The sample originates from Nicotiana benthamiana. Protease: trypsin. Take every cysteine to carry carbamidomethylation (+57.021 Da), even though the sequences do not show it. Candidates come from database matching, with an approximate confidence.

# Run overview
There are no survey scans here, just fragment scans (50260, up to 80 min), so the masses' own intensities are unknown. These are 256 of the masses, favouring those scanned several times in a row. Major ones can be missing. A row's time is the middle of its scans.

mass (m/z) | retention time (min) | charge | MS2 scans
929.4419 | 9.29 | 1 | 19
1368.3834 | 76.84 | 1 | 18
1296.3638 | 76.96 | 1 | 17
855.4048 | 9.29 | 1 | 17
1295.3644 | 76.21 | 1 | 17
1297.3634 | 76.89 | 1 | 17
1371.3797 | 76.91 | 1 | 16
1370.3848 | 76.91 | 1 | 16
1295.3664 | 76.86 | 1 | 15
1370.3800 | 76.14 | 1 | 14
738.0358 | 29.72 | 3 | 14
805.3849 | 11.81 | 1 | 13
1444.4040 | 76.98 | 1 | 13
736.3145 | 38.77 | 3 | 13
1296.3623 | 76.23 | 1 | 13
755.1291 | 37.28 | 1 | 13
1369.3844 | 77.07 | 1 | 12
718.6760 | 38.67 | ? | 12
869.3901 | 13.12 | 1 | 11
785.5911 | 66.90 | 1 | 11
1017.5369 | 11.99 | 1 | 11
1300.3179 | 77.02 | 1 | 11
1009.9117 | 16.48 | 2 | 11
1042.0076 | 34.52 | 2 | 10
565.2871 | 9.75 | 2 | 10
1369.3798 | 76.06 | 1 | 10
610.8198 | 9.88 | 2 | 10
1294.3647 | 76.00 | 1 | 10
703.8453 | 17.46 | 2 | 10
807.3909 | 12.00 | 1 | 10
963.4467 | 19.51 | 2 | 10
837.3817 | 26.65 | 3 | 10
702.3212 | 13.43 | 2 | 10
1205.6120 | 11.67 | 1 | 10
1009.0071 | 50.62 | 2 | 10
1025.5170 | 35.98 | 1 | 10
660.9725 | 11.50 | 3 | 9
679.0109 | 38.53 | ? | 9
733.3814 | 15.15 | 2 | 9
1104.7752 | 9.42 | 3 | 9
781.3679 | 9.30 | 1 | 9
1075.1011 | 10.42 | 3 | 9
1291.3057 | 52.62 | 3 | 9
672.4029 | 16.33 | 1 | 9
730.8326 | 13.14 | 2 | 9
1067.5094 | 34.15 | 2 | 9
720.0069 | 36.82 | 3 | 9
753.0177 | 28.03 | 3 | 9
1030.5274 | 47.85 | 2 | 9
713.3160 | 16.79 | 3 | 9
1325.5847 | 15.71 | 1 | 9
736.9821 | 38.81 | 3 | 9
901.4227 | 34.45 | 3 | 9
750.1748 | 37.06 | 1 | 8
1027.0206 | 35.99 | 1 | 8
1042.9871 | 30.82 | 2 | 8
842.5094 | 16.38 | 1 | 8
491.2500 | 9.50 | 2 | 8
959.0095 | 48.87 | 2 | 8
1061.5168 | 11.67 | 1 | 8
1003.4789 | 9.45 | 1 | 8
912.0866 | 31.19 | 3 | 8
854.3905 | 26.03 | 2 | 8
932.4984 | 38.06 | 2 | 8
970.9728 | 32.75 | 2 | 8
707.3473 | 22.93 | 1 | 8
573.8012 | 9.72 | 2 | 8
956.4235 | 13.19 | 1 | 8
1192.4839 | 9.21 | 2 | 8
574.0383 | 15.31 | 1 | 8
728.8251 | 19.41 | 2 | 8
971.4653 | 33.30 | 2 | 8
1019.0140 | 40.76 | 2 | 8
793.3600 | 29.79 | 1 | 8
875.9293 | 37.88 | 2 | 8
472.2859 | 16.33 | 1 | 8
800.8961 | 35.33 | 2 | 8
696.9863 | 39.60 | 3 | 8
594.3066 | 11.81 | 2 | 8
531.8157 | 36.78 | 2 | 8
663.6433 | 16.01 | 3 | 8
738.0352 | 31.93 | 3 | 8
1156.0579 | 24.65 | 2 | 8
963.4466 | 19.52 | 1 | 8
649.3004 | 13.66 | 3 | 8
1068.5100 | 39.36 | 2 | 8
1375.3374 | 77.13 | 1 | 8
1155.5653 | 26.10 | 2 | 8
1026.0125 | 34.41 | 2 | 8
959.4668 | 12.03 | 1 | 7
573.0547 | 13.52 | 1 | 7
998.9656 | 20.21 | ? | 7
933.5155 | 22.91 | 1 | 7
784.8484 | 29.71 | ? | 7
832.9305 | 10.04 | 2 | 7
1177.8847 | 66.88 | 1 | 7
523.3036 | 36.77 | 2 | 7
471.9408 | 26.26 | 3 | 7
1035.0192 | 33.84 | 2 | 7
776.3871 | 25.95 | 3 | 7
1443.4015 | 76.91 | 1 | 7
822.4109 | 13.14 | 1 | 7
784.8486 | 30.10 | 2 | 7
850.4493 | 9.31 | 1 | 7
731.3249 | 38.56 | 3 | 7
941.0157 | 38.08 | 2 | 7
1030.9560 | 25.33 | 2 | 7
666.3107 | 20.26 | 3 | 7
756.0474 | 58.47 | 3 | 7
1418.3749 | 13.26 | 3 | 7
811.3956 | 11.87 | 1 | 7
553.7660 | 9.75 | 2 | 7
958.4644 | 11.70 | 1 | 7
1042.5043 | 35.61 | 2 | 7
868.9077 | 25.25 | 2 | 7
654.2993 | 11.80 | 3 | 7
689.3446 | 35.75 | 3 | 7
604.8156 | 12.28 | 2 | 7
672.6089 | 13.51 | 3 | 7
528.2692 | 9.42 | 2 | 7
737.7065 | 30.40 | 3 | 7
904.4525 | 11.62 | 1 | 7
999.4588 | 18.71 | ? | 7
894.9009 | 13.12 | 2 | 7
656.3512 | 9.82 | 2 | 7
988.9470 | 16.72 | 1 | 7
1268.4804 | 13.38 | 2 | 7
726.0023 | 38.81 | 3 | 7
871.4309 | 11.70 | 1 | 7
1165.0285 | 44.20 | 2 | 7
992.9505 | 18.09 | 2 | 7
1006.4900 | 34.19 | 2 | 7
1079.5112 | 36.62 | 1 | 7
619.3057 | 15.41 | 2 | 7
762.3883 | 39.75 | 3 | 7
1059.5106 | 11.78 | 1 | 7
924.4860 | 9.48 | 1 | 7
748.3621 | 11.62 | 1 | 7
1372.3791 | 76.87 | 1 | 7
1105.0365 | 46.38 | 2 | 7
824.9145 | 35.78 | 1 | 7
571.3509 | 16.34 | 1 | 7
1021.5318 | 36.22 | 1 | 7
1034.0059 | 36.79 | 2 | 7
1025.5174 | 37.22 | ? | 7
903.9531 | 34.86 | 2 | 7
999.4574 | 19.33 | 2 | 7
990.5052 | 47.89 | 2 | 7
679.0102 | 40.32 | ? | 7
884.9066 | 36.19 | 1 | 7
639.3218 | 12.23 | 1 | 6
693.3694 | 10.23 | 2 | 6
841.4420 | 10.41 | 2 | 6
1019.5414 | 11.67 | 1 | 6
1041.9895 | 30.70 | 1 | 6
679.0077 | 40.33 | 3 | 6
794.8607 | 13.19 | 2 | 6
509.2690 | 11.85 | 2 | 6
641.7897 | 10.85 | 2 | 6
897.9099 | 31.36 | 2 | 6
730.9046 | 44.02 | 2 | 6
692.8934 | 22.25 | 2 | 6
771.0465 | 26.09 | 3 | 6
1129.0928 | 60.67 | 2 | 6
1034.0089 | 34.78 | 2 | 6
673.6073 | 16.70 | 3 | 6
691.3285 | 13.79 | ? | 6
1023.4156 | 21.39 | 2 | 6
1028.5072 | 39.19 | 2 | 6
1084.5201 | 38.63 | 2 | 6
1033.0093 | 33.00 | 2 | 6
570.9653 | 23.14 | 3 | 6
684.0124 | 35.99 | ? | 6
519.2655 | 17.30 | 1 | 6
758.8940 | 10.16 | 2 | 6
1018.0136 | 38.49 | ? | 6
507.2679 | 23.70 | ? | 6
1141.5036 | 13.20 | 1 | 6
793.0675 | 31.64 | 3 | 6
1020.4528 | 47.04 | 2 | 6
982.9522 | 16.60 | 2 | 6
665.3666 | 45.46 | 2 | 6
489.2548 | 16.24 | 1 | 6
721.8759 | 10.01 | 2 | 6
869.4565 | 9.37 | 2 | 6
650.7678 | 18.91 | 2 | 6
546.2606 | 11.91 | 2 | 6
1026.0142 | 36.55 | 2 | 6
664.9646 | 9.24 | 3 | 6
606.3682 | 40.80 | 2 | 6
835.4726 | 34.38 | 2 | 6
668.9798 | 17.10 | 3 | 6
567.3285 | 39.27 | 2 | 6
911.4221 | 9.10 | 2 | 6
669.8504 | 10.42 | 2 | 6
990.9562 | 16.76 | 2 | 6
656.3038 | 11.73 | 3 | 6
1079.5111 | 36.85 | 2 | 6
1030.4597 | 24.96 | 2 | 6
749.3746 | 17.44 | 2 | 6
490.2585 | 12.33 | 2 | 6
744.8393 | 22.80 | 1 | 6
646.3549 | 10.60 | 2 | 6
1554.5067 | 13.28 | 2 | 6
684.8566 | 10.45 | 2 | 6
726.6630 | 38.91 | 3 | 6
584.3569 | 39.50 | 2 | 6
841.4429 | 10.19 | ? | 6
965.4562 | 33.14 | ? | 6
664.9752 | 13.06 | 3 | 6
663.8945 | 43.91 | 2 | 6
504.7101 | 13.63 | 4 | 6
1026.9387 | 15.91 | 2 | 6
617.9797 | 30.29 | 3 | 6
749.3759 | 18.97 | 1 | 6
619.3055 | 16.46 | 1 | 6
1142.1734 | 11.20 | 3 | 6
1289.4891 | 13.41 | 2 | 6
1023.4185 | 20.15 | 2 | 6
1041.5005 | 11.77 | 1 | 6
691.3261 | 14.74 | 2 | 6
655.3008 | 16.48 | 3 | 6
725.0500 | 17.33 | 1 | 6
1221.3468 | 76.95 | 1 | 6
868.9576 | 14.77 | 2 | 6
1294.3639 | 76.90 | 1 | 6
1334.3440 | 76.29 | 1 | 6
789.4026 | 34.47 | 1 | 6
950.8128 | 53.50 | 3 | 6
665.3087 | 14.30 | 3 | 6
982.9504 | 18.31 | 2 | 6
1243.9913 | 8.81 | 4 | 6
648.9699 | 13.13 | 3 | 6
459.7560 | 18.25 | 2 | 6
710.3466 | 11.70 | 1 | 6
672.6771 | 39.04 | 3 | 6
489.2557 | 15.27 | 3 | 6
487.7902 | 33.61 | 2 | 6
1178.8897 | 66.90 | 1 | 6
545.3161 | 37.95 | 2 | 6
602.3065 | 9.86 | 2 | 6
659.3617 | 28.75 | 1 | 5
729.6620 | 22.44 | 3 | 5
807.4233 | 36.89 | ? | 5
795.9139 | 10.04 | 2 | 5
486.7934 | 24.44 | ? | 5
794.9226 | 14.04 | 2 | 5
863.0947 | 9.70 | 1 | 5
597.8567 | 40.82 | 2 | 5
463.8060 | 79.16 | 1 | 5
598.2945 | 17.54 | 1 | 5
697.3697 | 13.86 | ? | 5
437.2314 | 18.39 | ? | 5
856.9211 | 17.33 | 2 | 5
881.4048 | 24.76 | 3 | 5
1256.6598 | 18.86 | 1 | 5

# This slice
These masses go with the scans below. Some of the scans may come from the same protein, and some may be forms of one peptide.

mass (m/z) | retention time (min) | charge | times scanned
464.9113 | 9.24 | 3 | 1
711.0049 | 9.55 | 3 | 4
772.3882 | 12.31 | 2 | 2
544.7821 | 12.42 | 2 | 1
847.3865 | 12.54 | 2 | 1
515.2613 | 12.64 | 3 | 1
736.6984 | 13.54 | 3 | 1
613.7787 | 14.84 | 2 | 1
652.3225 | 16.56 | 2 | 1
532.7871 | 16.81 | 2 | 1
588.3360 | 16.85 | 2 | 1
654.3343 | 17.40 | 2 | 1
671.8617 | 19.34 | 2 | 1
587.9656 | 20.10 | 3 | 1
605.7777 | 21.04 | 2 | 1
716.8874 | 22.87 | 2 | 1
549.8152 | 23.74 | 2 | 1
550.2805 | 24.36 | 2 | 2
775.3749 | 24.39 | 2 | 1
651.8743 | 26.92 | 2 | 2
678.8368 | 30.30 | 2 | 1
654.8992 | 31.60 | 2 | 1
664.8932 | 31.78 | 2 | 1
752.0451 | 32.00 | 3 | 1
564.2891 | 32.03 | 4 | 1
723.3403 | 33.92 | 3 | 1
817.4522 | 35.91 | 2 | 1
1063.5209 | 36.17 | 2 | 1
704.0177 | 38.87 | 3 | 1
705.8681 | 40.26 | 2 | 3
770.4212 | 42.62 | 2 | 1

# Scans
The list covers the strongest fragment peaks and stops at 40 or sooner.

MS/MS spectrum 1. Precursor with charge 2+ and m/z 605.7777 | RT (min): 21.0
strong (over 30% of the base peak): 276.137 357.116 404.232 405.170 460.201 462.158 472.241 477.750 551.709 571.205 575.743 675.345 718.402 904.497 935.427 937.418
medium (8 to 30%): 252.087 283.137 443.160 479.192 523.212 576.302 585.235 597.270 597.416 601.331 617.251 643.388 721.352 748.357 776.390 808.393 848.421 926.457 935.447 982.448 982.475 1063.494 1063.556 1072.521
Best candidate: FQEMAEAAWK
Certainty: very high
From: 5-epiaristolochene synthase (LOC104222454, A0A1U7WBF8, Nicotiana sylvestris)
Peaks accounted for: 276.137 -> b2+, 404.232 -> y3+, 405.170 -> b3+, 597.270 -> parent-NH3++, 675.345 -> y6+, 935.427 -> y8+, 1063.494 -> y9+

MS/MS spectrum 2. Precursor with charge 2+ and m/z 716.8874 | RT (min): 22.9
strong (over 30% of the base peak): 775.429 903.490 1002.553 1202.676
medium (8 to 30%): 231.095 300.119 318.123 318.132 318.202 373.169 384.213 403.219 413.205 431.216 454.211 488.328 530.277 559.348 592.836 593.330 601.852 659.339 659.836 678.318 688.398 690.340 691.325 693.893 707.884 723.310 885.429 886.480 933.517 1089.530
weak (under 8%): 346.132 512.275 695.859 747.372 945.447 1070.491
Best candidate: TESLVQSEAVLTR
Certainty: very high
From: Methyltransferase-like protein 13 (LOC104211421, A0A1U7V1C0, Nicotiana sylvestris)
Peaks accounted for: 231.095 -> b2+, 300.119 -> b3-H2O+, 318.132 -> b3+, 403.219 -> a4+, 413.205 -> b4-H2O+, 431.216 -> b4+, 488.328 -> y4+, 512.275 -> b5-H2O+, 530.277 -> b5+, 559.348 -> y5+, 592.836 -> y11-H2O++, 593.330 -> y11-NH3++, 601.852 -> y11++, 688.398 -> y6+, 707.884 -> parent-H2O++, 775.429 -> y7+, 886.480 -> y8-NH3+, 903.490 -> y8+, 945.447 -> b9+, 1002.553 -> y9+, 1202.676 -> y11+

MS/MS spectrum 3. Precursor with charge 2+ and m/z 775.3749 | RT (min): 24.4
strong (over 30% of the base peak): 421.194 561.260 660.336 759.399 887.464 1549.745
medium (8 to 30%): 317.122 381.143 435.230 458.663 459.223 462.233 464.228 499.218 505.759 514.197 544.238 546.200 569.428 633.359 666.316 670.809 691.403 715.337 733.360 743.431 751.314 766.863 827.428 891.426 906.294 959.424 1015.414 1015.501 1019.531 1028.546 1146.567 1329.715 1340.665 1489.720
Best candidate: FANAMQQVVGDDVR
Certainty: very high
From: Phosphoinositide phosphatase SAC6-like (LOC104249847, A0A1U7Z170, Nicotiana sylvestris)
Peaks accounted for: 435.230 -> y8-H2O++, 544.238 -> y5-NH3+, 561.260 -> y5+, 660.336 -> y6+, 666.316 -> y12++, 759.399 -> y7+, 766.863 -> parent-NH3++, 887.464 -> y8+, 1015.501 -> y9+, 1146.567 -> y10+, 1549.745 -> parent+

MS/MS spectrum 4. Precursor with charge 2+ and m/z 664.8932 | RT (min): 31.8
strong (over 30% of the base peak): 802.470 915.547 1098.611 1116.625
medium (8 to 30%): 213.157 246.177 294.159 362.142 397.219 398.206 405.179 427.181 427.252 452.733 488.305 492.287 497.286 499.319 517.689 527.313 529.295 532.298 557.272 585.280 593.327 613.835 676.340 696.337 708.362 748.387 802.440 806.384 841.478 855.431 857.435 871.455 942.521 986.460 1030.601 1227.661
Best candidate: LVSNLTNVIEVK
Certainty: high
From: Golgin candidate 4 (LOC104245224, A0A1U7YJV3, Nicotiana sylvestris)
Peaks accounted for: 213.157 -> b2+, 246.177 -> y2+, 488.305 -> y4+, 499.319 -> a5+, 527.313 -> b5+, 802.470 -> y7+, 841.478 -> b8+, 915.547 -> y8+, 1098.611 -> y10-H2O+, 1116.625 -> y10+

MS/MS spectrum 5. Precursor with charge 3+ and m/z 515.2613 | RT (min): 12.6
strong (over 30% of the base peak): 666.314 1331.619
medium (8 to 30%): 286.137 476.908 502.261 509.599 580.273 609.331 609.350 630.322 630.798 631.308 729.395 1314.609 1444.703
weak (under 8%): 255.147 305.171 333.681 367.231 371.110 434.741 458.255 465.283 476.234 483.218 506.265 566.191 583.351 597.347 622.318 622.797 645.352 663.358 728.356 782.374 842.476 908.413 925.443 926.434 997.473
Best candidate: VLATYANSDPHDLK
Certainty: high
From: Late blight resistance protein homolog R1A-3 (LOC104239966, A0A1U7Y2N9, Nicotiana sylvestris)
Peaks accounted for: 305.171 -> y5++, 367.231 -> b4-H2O+, 580.273 -> y10++, 609.331 -> y5+, 630.798 -> y11++, 666.314 -> y12++, 908.413 -> y8-NH3+, 925.443 -> y8+, 1314.609 -> y12-NH3+, 1331.619 -> y12+, 1444.703 -> y13+

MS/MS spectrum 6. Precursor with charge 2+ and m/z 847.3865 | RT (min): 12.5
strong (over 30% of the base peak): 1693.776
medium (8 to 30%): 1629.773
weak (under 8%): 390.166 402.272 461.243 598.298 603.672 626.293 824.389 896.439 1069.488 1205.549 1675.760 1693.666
Best candidate: LM(ox)EVHGDYSEDVGVK
Certainty: high
From: Small ribosomal subunit protein eS1 (cyc07, Q285L8, Nicotiana tabacum)
Peaks accounted for: 390.166 -> b3+, 402.272 -> y4+, 626.293 -> b5+, 896.439 -> y8+, 1205.549 -> y11+, 1693.776 -> parent+

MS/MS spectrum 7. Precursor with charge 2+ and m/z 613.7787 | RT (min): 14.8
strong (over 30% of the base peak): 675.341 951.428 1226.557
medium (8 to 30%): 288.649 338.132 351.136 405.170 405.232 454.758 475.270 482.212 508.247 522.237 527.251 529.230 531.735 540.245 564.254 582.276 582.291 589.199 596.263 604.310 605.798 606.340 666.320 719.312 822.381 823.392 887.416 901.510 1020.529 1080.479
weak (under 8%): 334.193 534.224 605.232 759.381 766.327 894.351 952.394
Against scan 1, this peptide measures about 16.00 Da heavier. Shared peaks include scan 1's b3+ and y6+. Shifted by that mass: scan 1's y8+ to 951.428.
Best candidate: FQEM(ox)AEAAWK
Certainty: very high
From: 5-epiaristolochene synthase (LOC104222454, A0A1U7WBF8, Nicotiana sylvestris)
Peaks accounted for: 405.170 -> b3+, 475.270 -> y4+, 508.247 -> y9-CH4SO++, 531.735 -> y9-NH3++, 540.245 -> y9++, 604.310 -> y5+, 605.232 -> b5-H2O+, 675.341 -> y6+, 822.381 -> y7+, 894.351 -> b8+, 951.428 -> y8+, 1226.557 -> parent+

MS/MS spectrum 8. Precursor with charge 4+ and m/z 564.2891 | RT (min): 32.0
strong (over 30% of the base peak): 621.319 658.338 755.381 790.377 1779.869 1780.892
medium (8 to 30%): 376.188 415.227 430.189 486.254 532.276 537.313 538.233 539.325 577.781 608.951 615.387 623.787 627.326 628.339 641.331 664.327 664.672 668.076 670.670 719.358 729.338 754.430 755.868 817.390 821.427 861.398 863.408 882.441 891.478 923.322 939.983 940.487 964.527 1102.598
Best candidate: VFEVSLADLQKDEDQSFRK
Certainty: high
From: Small ribosomal subunit protein eS1 (cyc07, Q285L8, Nicotiana tabacum)
Peaks accounted for: 376.188 -> b3+, 537.313 -> y4+, 790.377 -> y13++, 939.983 -> y16++, 940.487 -> y16++ M+1, 1102.598 -> b10+, 1779.869 -> y15+

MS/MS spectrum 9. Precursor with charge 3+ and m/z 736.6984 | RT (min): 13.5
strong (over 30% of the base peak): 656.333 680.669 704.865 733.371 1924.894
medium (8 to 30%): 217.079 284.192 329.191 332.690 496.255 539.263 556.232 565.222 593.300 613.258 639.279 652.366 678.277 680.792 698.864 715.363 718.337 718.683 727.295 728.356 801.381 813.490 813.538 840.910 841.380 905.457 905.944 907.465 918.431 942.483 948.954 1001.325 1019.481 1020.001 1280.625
Best candidate: AVLDEGGTGPGPN(deam)GGDAAVATRPK
Certainty: moderate
From: Vacuolar protein sorting-associated protein 4B-like (LOC104211452, A0A1U7V954, Nicotiana sylvestris), if the peptide is right
Peaks accounted for: 284.192 -> b3+, 329.191 -> internal ATR, 656.333 -> y14++, 704.865 -> y15++, 733.371 -> y16++, 813.490 -> y8+, 840.910 -> y19++, 905.457 -> y20++, 1019.481 -> y22++, 1924.894 -> y21+

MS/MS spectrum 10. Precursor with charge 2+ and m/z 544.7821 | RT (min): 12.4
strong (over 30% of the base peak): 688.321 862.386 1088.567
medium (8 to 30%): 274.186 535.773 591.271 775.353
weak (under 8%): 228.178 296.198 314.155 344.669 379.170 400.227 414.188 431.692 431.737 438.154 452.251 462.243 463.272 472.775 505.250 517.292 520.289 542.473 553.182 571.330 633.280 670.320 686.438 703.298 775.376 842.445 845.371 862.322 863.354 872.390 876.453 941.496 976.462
Best candidate: LLSSPSDDVR
Certainty: very high
From: Importin subunit alpha (LOC104236794, A0A1U7XRK2, Nicotiana sylvestris)
Peaks accounted for: 274.186 -> y2+, 296.198 -> b3-H2O+, 344.669 -> y6++, 431.692 -> y8++, 535.773 -> parent-H2O++, 591.271 -> y5+, 688.321 -> y6+, 775.353 -> y7+, 862.386 -> y8+

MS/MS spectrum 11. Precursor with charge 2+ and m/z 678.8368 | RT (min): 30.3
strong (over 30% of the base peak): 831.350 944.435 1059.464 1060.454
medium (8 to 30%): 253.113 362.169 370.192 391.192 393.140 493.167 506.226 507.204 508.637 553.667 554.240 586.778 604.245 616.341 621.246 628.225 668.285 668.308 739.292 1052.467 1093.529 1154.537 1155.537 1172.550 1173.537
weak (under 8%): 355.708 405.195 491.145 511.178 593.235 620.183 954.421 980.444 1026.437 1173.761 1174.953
Best candidate: AILDLYNDYEK
Certainty: high
Other possibilities: ALLDLYNDYEK - very low
Leucine and isoleucine cannot be told apart here.
From: a variant or close relative of 5-epiaristolochene synthase (LOC104222454, A0A1U7WBF8, Nicotiana sylvestris)
Fragments explained for the leading candidate: 393.140 -> internal YND, 506.226 -> internal DLYN, 554.240 -> y4+, 586.778 -> y9++, 668.285 -> y5+, 831.350 -> y6+, 944.435 -> y7+, 1059.464 -> y8+, 1154.537 -> y9-H2O+, 1155.537 -> y9-NH3+, 1172.550 -> y9+

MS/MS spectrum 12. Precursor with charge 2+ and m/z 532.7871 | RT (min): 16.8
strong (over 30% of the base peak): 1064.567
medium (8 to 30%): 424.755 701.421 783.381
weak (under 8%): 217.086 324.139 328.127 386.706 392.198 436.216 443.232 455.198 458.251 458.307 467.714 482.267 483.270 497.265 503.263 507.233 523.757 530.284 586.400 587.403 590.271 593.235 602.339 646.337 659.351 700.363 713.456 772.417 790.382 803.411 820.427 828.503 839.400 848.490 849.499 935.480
Best candidate: TDFDKVLAR
Certainty: very high
From: Vacuolar protein sorting-associated protein 4B-like (LOC104211452, A0A1U7V954, Nicotiana sylvestris)
Peaks accounted for: 217.086 -> b2+, 424.755 -> y7++, 458.307 -> y4+, 482.267 -> y8++, 586.400 -> y5+, 701.421 -> y6+, 848.490 -> y7+, 849.499 -> y7+ M+1, 1064.567 -> parent+

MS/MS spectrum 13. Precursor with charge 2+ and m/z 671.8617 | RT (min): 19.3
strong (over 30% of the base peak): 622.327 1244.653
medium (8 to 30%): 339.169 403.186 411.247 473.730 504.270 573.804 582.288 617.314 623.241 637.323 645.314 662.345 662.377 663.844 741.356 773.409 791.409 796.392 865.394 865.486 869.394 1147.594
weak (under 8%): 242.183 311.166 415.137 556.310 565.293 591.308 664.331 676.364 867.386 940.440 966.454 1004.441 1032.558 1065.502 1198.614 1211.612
Best candidate: VPGGQLEDSTVLK
Certainty: very high
From: T-complex protein 1 subunit gamma (LOC104234928, A0A1U7X444, Nicotiana sylvestris)
Peaks accounted for: 311.166 -> b4+, 565.293 -> y11-NH3++, 573.804 -> y11++, 582.288 -> internal PGGQLE, 622.327 -> y12++, 662.377 -> y6+, 664.331 -> b7-NH3+, 773.409 -> y7-H2O+, 791.409 -> y7+, 796.392 -> b8+, 865.394 -> b9-H2O+, 966.454 -> b10-H2O+, 1032.558 -> y9+, 1065.502 -> b11-H2O+

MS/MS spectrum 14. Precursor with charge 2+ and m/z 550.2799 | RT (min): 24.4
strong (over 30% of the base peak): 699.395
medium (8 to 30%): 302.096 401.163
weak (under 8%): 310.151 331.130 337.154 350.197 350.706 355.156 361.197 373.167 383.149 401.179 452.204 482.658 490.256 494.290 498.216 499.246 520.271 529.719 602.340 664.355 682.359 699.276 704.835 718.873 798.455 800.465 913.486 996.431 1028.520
Best candidate: ADDVPLQWR
Certainty: very high
From: sulfate adenylyltransferase (LOC104234839, A0A1U7X7F4, Nicotiana sylvestris)
Peaks accounted for: 302.096 -> b3+, 350.197 -> y5++, 361.197 -> y2+, 373.167 -> a4+, 383.149 -> b4-H2O+, 401.163 -> b4+, 498.216 -> b5+, 602.340 -> y4+, 682.359 -> y5-NH3+, 699.395 -> y5+, 798.455 -> y6+, 913.486 -> y7+, 1028.520 -> y8+

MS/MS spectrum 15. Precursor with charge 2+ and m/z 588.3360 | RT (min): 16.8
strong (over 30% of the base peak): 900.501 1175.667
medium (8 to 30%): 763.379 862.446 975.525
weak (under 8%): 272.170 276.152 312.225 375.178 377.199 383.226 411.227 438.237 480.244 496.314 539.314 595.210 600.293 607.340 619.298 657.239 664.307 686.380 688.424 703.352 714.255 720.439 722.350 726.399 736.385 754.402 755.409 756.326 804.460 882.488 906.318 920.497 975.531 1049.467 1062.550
Best candidate: FKPDVVITEK
Certainty: high
From: T-complex protein 1 subunit gamma (LOC104234928, A0A1U7X444, Nicotiana sylvestris)
Peaks accounted for: 276.152 -> y2+, 312.225 -> internal VVI, 377.199 -> y3+, 686.380 -> b6+, 688.424 -> y6+, 882.488 -> y8-H2O+, 900.501 -> b8+

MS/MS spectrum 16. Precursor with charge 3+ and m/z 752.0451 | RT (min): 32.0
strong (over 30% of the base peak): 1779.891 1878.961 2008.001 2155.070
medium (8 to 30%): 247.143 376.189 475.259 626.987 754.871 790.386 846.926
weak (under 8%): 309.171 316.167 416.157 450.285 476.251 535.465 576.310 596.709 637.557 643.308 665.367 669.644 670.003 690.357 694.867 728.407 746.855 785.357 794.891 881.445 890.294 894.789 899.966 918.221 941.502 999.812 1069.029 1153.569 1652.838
The same neutral mass as scan 8, at another charge and at about the same time. Recurring here: that scan's b3+, y13++ and y15+.
Best candidate: VFEVSLADLQKDEDQSFRK
Certainty: very high
From: Small ribosomal subunit protein eS1 (cyc07, Q285L8, Nicotiana tabacum)
Peaks accounted for: 247.143 -> b2+, 376.189 -> b3+, 450.285 -> y3+, 475.259 -> b4+, 626.987 -> y16+++, 665.367 -> y5+, 670.003 -> y17+++, 728.407 -> b7-H2O+, 754.871 -> y12++, 790.386 -> y13++, 846.926 -> y14++, 881.445 -> y15-H2O++, 1069.029 -> y18-H2O++, 1779.891 -> y15+, 1878.961 -> y16+, 2008.001 -> y17+, 2155.070 -> y18+

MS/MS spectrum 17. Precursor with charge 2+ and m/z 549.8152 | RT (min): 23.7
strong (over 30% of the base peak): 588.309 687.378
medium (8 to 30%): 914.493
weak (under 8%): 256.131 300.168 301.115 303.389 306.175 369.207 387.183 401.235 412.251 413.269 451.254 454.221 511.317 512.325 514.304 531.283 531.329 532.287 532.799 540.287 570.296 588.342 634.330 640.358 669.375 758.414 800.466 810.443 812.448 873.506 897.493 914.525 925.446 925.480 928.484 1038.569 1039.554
Best candidate: ALNIVGENLR
Certainty: very high
From: Golgin candidate 4 (LOC104245224, A0A1U7YJV3, Nicotiana sylvestris)
Peaks accounted for: 301.115 -> internal GEN, 412.251 -> b4+, 511.317 -> b5+, 514.304 -> y9++, 531.283 -> y4+, 570.296 -> y5-H2O+, 588.309 -> y5+, 669.375 -> y6-H2O+, 687.378 -> y6+, 800.466 -> y7+, 897.493 -> y8-NH3+, 914.493 -> y8+

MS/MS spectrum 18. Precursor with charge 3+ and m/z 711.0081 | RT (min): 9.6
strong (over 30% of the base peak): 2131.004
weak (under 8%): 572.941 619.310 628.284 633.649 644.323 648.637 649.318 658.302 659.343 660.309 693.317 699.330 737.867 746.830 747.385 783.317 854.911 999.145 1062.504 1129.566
Best candidate: not identified

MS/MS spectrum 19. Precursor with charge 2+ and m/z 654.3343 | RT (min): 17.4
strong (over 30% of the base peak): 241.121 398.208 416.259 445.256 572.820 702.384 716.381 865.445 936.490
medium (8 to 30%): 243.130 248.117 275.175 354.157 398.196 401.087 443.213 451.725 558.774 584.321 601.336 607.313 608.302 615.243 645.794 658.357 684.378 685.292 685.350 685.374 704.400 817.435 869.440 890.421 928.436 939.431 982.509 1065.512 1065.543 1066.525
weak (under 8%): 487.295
Best candidate: ELEAYTNAIQR
Certainty: very high
From: a variant or close relative of 5-epiaristolochene synthase (LOC104222454, A0A1U7WBF8, Nicotiana sylvestris)
Peaks accounted for: 243.130 -> b2+, 416.259 -> y3+, 443.213 -> b4+, 487.295 -> y4+, 601.336 -> y5+, 684.378 -> y6-H2O+, 685.350 -> y6-NH3+, 702.384 -> y6+, 865.445 -> y7+, 936.490 -> y8+, 1065.512 -> y9+

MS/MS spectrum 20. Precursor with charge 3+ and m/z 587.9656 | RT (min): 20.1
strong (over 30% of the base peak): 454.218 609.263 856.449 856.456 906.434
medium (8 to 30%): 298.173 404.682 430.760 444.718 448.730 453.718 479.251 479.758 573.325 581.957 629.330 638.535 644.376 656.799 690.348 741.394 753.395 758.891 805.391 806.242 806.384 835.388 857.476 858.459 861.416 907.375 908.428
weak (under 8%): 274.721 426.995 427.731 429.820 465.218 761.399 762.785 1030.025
Best candidate: AADHDVPVTPDEIVQR
Certainty: high
From: Phosphoribosylaminoimidazole-succinocarboxamide synthase, chloroplastic (purC, Q6T7F0, Nicotiana tabacum)
Peaks accounted for: 444.718 -> b9-H2O++, 453.718 -> b9++, 479.251 -> y8++, 581.957 -> parent-H2O+++, 609.263 -> b6+, 644.376 -> y5+, 741.394 -> y6-H2O+, 805.391 -> b8+, 856.449 -> y7+, 906.434 -> b9+

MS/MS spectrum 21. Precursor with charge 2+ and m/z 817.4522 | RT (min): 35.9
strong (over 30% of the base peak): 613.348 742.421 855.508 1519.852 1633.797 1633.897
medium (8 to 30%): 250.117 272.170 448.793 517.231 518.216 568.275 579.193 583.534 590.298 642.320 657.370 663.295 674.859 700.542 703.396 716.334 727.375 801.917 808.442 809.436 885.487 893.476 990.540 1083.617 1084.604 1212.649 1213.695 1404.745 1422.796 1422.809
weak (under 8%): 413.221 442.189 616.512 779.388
Best candidate: NPPIEEVIQSGVVPR
Certainty: very high
From: Importin subunit alpha (LOC104236794, A0A1U7XRK2, Nicotiana sylvestris)
Peaks accounted for: 272.170 -> y2+, 663.295 -> b6-NH3+, 703.396 -> y13-NH3++, 742.421 -> y7+, 779.388 -> b7+, 808.442 -> parent-H2O++, 855.508 -> y8+, 1083.617 -> y10+, 1212.649 -> y11+, 1422.796 -> y13+, 1519.852 -> y14+, 1633.897 -> parent+

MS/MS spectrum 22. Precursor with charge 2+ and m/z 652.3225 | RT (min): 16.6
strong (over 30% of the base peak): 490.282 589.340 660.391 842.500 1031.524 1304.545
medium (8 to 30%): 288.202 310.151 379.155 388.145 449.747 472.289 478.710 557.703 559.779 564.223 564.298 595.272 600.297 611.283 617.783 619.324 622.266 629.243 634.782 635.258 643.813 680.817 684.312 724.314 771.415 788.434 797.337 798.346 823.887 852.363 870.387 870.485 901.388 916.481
Best candidate: NASDQQAVMALR
Certainty: very high
From: Eukaryotic translation initiation factor NCBP (LOC104215510, A0A1U7VMP3, Nicotiana sylvestris)
Peaks accounted for: 288.202 -> y2+, 388.145 -> b4+, 490.282 -> y4+, 559.779 -> y10++, 589.340 -> y5+, 643.813 -> parent-NH3++, 660.391 -> y6+, 771.415 -> y7-NH3+, 788.434 -> y7+, 797.337 -> b8-NH3+, 1031.524 -> y9+

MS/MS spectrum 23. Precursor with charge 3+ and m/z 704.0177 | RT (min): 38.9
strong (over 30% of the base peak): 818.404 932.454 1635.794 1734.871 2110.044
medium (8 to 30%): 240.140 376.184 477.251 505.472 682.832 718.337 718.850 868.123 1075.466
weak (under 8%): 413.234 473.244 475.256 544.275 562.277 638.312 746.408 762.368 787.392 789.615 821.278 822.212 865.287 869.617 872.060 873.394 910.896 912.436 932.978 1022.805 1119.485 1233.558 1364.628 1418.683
Best candidate: VFEVSLADLQKDEDQAFR
Certainty: high
From: a variant or close relative of Small ribosomal subunit protein eS1 (cyc07, Q285L8, Nicotiana tabacum)
Peaks accounted for: 376.184 -> b3+, 475.256 -> b4+, 544.275 -> b5-H2O+, 562.277 -> b5+, 682.832 -> y11++, 718.337 -> y12++, 746.408 -> b7+, 818.404 -> y14++, 932.454 -> y16++, 1119.485 -> y9-NH3+, 1364.628 -> y11+, 1418.683 -> y12-NH3+, 1635.794 -> y14+, 1734.871 -> y15+, 2110.044 -> parent+

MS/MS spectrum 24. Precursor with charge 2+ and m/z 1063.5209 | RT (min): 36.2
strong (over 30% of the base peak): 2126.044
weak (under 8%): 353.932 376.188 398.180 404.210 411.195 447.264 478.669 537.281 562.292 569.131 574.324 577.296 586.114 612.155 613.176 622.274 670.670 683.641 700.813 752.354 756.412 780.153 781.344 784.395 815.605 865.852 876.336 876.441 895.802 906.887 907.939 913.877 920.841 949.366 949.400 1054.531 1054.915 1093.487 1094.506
Best candidate: VFEVSLADLQKDEDQSFR
Certainty: low
From: Small ribosomal subunit protein eS1 (cyc07, Q285L8, Nicotiana tabacum), if the peptide is right
Peaks accounted for: 376.188 -> b3+, 537.281 -> y4+, 562.292 -> b5+, 781.344 -> y6+, 1054.531 -> parent-H2O++, 2126.044 -> parent+

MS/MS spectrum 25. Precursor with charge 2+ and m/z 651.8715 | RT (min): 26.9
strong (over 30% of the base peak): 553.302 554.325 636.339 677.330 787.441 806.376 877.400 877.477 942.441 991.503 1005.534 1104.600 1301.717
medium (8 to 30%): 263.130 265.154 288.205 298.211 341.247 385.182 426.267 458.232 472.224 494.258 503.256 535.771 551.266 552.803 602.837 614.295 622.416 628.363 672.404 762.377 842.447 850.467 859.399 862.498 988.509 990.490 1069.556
Best candidate: VVVQQLNFVEK
Certainty: very high
From: Protein OSB2, chloroplastic-like (LOC104221540, A0A1U7VWZ0, Nicotiana sylvestris)
Peaks accounted for: 298.211 -> b3+, 426.267 -> b4+, 494.258 -> y8-H2O++, 503.256 -> internal QLNF, 552.803 -> y9++, 554.325 -> b5+, 636.339 -> y5+, 877.477 -> y7+, 988.509 -> y8-NH3+, 1005.534 -> y8+, 1104.600 -> y9+

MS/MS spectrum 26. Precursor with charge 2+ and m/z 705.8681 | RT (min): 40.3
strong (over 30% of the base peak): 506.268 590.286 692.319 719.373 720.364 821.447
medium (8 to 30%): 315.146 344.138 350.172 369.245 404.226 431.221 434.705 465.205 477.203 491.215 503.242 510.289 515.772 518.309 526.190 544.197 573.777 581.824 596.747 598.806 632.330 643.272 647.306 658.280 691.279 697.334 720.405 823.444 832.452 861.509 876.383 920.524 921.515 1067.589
Best candidate: DLDFVTTLPYAR
Certainty: high
From: 5-epiaristolochene synthase (LOC104222454, A0A1U7WBF8, Nicotiana sylvestris)
Peaks accounted for: 491.215 -> b4+, 506.268 -> y4+, 590.286 -> b5+, 720.405 -> y6+, 821.447 -> y7+, 920.524 -> y8+, 1067.589 -> y9+

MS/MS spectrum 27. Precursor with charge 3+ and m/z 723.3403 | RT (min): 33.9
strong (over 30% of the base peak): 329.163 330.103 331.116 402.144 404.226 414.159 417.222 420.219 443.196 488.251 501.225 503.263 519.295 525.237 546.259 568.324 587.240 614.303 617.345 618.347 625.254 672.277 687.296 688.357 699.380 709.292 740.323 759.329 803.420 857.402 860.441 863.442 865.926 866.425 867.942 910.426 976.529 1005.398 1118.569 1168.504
Best candidate: not identified

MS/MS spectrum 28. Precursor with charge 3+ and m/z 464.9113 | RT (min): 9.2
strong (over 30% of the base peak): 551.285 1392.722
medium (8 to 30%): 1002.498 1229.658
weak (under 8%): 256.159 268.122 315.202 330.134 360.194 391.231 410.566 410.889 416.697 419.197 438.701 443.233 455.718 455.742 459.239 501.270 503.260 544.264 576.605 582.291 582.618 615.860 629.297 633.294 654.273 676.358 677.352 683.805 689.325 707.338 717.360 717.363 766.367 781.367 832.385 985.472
Best candidate: YKVAVDAEEGRR
Certainty: high
From: Importin subunit alpha (LOC104236794, A0A1U7XRK2, Nicotiana sylvestris)
Peaks accounted for: 391.231 -> b3+, 416.697 -> y7++, 459.239 -> parent-NH3+++, 551.285 -> y10++, 629.297 -> y5-NH3+, 676.358 -> b6+, 717.363 -> y6+, 832.385 -> y7+, 985.472 -> y9-NH3+, 1002.498 -> y9+, 1229.658 -> y11+, 1392.722 -> parent+

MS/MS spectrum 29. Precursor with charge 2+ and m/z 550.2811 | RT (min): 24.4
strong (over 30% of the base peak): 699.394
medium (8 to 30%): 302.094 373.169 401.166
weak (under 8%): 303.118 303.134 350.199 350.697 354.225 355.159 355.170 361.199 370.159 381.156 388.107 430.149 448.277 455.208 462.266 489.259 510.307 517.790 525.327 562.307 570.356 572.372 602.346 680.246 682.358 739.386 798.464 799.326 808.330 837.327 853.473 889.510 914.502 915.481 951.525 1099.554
Same precursor as scan 14 and at about the same time. The peaks in common include that scan's b3+, b4+, y2+, y4+, y5+, y5++ and y6+.
Best candidate: ADDVPLQWR
Certainty: very high
From: sulfate adenylyltransferase (LOC104234839, A0A1U7X7F4, Nicotiana sylvestris)
Peaks accounted for: 302.094 -> b3+, 350.199 -> y5++, 361.199 -> y2+, 373.169 -> a4+, 401.166 -> b4+, 489.259 -> y3+, 602.346 -> y4+, 682.358 -> y5-NH3+, 699.394 -> y5+, 798.464 -> y6+, 1099.554 -> parent+

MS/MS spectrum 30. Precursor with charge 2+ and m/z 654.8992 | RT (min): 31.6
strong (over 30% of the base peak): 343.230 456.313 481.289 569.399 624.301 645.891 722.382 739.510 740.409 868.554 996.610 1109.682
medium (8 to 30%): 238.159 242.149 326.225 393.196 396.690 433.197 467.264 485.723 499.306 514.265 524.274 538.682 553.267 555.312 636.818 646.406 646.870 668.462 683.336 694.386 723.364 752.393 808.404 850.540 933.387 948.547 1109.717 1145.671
Best candidate: QALQEAVILPVK
Certainty: very high
From: Vacuolar protein sorting-associated protein 4B-like (LOC104211452, A0A1U7V954, Nicotiana sylvestris)
Peaks accounted for: 242.149 -> internal LQ, 326.225 -> y6-NH3++, 343.230 -> y3+, 456.313 -> y4+, 553.267 -> b5-NH3+, 569.399 -> y5+, 624.301 -> b6-NH3+, 645.891 -> parent-H2O++, 668.462 -> y6+, 722.382 -> b7-H2O+, 723.364 -> b7-NH3+, 739.510 -> y7+, 850.540 -> y8-H2O+, 868.554 -> y8+, 948.547 -> b9-H2O+, 996.610 -> y9+, 1109.682 -> y10+, 1145.671 -> b11-NH3+

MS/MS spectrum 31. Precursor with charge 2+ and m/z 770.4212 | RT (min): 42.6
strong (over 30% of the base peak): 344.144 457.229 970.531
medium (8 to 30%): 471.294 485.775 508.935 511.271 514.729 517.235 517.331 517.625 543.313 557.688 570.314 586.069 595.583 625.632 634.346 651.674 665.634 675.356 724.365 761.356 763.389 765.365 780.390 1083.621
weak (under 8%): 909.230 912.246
Best candidate: DLDIIPVVGM(ox)PGLGK
Certainty: high
From: Late blight resistance protein homolog R1A-3 (LOC104239966, A0A1U7Y2N9, Nicotiana sylvestris)
Peaks accounted for: 344.144 -> b3+, 457.229 -> b4+, 471.294 -> y5+, 485.775 -> y10++, 570.314 -> b5+, 675.356 -> y7+, 970.531 -> y10+, 1083.621 -> y11+

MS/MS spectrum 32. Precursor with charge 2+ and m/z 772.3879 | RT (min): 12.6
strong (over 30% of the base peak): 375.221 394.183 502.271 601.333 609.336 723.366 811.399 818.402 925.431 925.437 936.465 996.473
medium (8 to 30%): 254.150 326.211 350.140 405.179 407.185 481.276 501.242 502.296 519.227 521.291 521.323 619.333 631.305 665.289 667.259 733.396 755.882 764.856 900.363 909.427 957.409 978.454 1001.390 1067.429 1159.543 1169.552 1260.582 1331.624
The same neutral mass as scan 5, at another charge and at about the same time. The peaks in common include that scan's y5+, y8+ and y12+.
Best candidate: VLATYANSDPHDLK
Certainty: very high
From: Late blight resistance protein homolog R1A-3 (LOC104239966, A0A1U7Y2N9, Nicotiana sylvestris)
Peaks accounted for: 375.221 -> y3+, 601.333 -> b6-H2O+, 609.336 -> y5+, 619.333 -> b6+, 733.396 -> b7+, 811.399 -> y7+, 925.437 -> y8+, 978.454 -> y9-H2O+, 996.473 -> y9+, 1159.543 -> y10+, 1169.552 -> b11+, 1260.582 -> y11+, 1331.624 -> y12+

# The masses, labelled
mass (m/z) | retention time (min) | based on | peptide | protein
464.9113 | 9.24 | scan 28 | YKVAVDAEEGRR | Importin subunit alpha (A0A1U7XRK2)
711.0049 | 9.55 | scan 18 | unknown | -
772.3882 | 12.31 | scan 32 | VLATYANSDPHDLK | Late blight resistance protein homolog R1A-3 (A0A1U7Y2N9)
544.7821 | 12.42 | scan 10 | LLSSPSDDVR | Importin subunit alpha (A0A1U7XRK2)
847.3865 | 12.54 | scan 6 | LM(ox)EVHGDYSEDVGVK | cyc07
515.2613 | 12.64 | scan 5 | VLATYANSDPHDLK | Late blight resistance protein homolog R1A-3 (A0A1U7Y2N9)
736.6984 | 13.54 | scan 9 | AVLDEGGTGPGPN(deam)GGDAAVATRPK (uncertain) | Vacuolar protein sorting-associated protein 4B-like (A0A1U7V954), if the peptide is right
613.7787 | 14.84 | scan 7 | FQEM(ox)AEAAWK | 5-epiaristolochene synthase (A0A1U7WBF8)
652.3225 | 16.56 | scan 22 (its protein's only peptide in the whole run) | NASDQQAVMALR | Eukaryotic translation initiation factor NCBP (A0A1U7VMP3) (rests on one peptide)
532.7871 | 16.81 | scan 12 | TDFDKVLAR | Vacuolar protein sorting-associated protein 4B-like (A0A1U7V954)
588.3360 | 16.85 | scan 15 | FKPDVVITEK | T-complex protein 1 subunit gamma (A0A1U7X444)
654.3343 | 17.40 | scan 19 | ELEAYTNAIQR | a variant or close relative of 5-epiaristolochene synthase (A0A1U7WBF8)
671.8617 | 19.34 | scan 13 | VPGGQLEDSTVLK | T-complex protein 1 subunit gamma (A0A1U7X444)
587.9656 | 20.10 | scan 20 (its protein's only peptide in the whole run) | AADHDVPVTPDEIVQR | purC (rests on one peptide)
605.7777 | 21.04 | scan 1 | FQEMAEAAWK | 5-epiaristolochene synthase (A0A1U7WBF8)
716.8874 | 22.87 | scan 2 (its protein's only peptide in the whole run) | TESLVQSEAVLTR | Methyltransferase-like protein 13 (A0A1U7V1C0) (rests on one peptide)
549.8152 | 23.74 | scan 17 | ALNIVGENLR | Golgin candidate 4 (A0A1U7YJV3)
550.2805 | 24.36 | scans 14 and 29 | ADDVPLQWR | sulfate adenylyltransferase (A0A1U7X7F4)
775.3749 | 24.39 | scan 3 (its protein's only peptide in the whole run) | FANAMQQVVGDDVR | Phosphoinositide phosphatase SAC6-like (A0A1U7Z170) (rests on one peptide)
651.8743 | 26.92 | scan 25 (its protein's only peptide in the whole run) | VVVQQLNFVEK | Protein OSB2, chloroplastic-like (A0A1U7VWZ0) (rests on one peptide)
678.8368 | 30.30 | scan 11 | AILDLYNDYEK | a variant or close relative of 5-epiaristolochene synthase (A0A1U7WBF8)
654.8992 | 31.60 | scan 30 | QALQEAVILPVK | Vacuolar protein sorting-associated protein 4B-like (A0A1U7V954)
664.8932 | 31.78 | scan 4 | LVSNLTNVIEVK | Golgin candidate 4 (A0A1U7YJV3)
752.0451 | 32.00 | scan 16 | VFEVSLADLQKDEDQSFRK | cyc07
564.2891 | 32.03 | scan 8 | VFEVSLADLQKDEDQSFRK | cyc07
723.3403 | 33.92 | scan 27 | unknown | -
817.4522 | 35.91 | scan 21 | NPPIEEVIQSGVVPR | Importin subunit alpha (A0A1U7XRK2)
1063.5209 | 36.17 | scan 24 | VFEVSLADLQKDEDQSFR (uncertain) | cyc07, if the peptide is right
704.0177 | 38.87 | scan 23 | VFEVSLADLQKDEDQAFR | a variant or close relative of cyc07
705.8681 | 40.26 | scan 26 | DLDFVTTLPYAR | 5-epiaristolochene synthase (A0A1U7WBF8)
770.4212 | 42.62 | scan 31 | DLDIIPVVGM(ox)PGLGK | Late blight resistance protein homolog R1A-3 (A0A1U7Y2N9)

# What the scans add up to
- Scans 1, 7, 11, 19 and 26: 4 peptides of 5-epiaristolochene synthase (LOC104222454, A0A1U7WBF8, Nicotiana sylvestris) or of its close relatives.
- Scans 4 and 17: 2 peptides of Golgin candidate 4 (LOC104245224, A0A1U7YJV3, Nicotiana sylvestris). These scans cover residues 234-243 and 265-276 of its 639 residues.
- Scans 5, 31 and 32: 2 peptides of Late blight resistance protein homolog R1A-3 (LOC104239966, A0A1U7Y2N9, Nicotiana sylvestris). These scans cover residues 176-190 and 298-311 of its 881 residues.
- Scans 6, 8, 16 and 23: 3 peptides of Small ribosomal subunit protein eS1 (cyc07, Q285L8, Nicotiana tabacum) or of its close relatives. Scan 24 may belong here too.
- Scans 10, 21 and 28: 3 peptides of Importin subunit alpha (LOC104236794, A0A1U7XRK2, Nicotiana sylvestris). These scans cover residues 16-27, 107-121 and 168-177 of its 532 residues.
- Scans 12 and 30: 2 peptides of Vacuolar protein sorting-associated protein 4B-like (LOC104211452, A0A1U7V954, Nicotiana sylvestris). These scans cover residues 141-152 and 402-410 of its 434 residues. Scan 9 may belong here too.
- Scans 13 and 15: 2 peptides of T-complex protein 1 subunit gamma (LOC104234928, A0A1U7X444, Nicotiana sylvestris). These scans cover residues 203-215 and 285-294 of its 557 residues.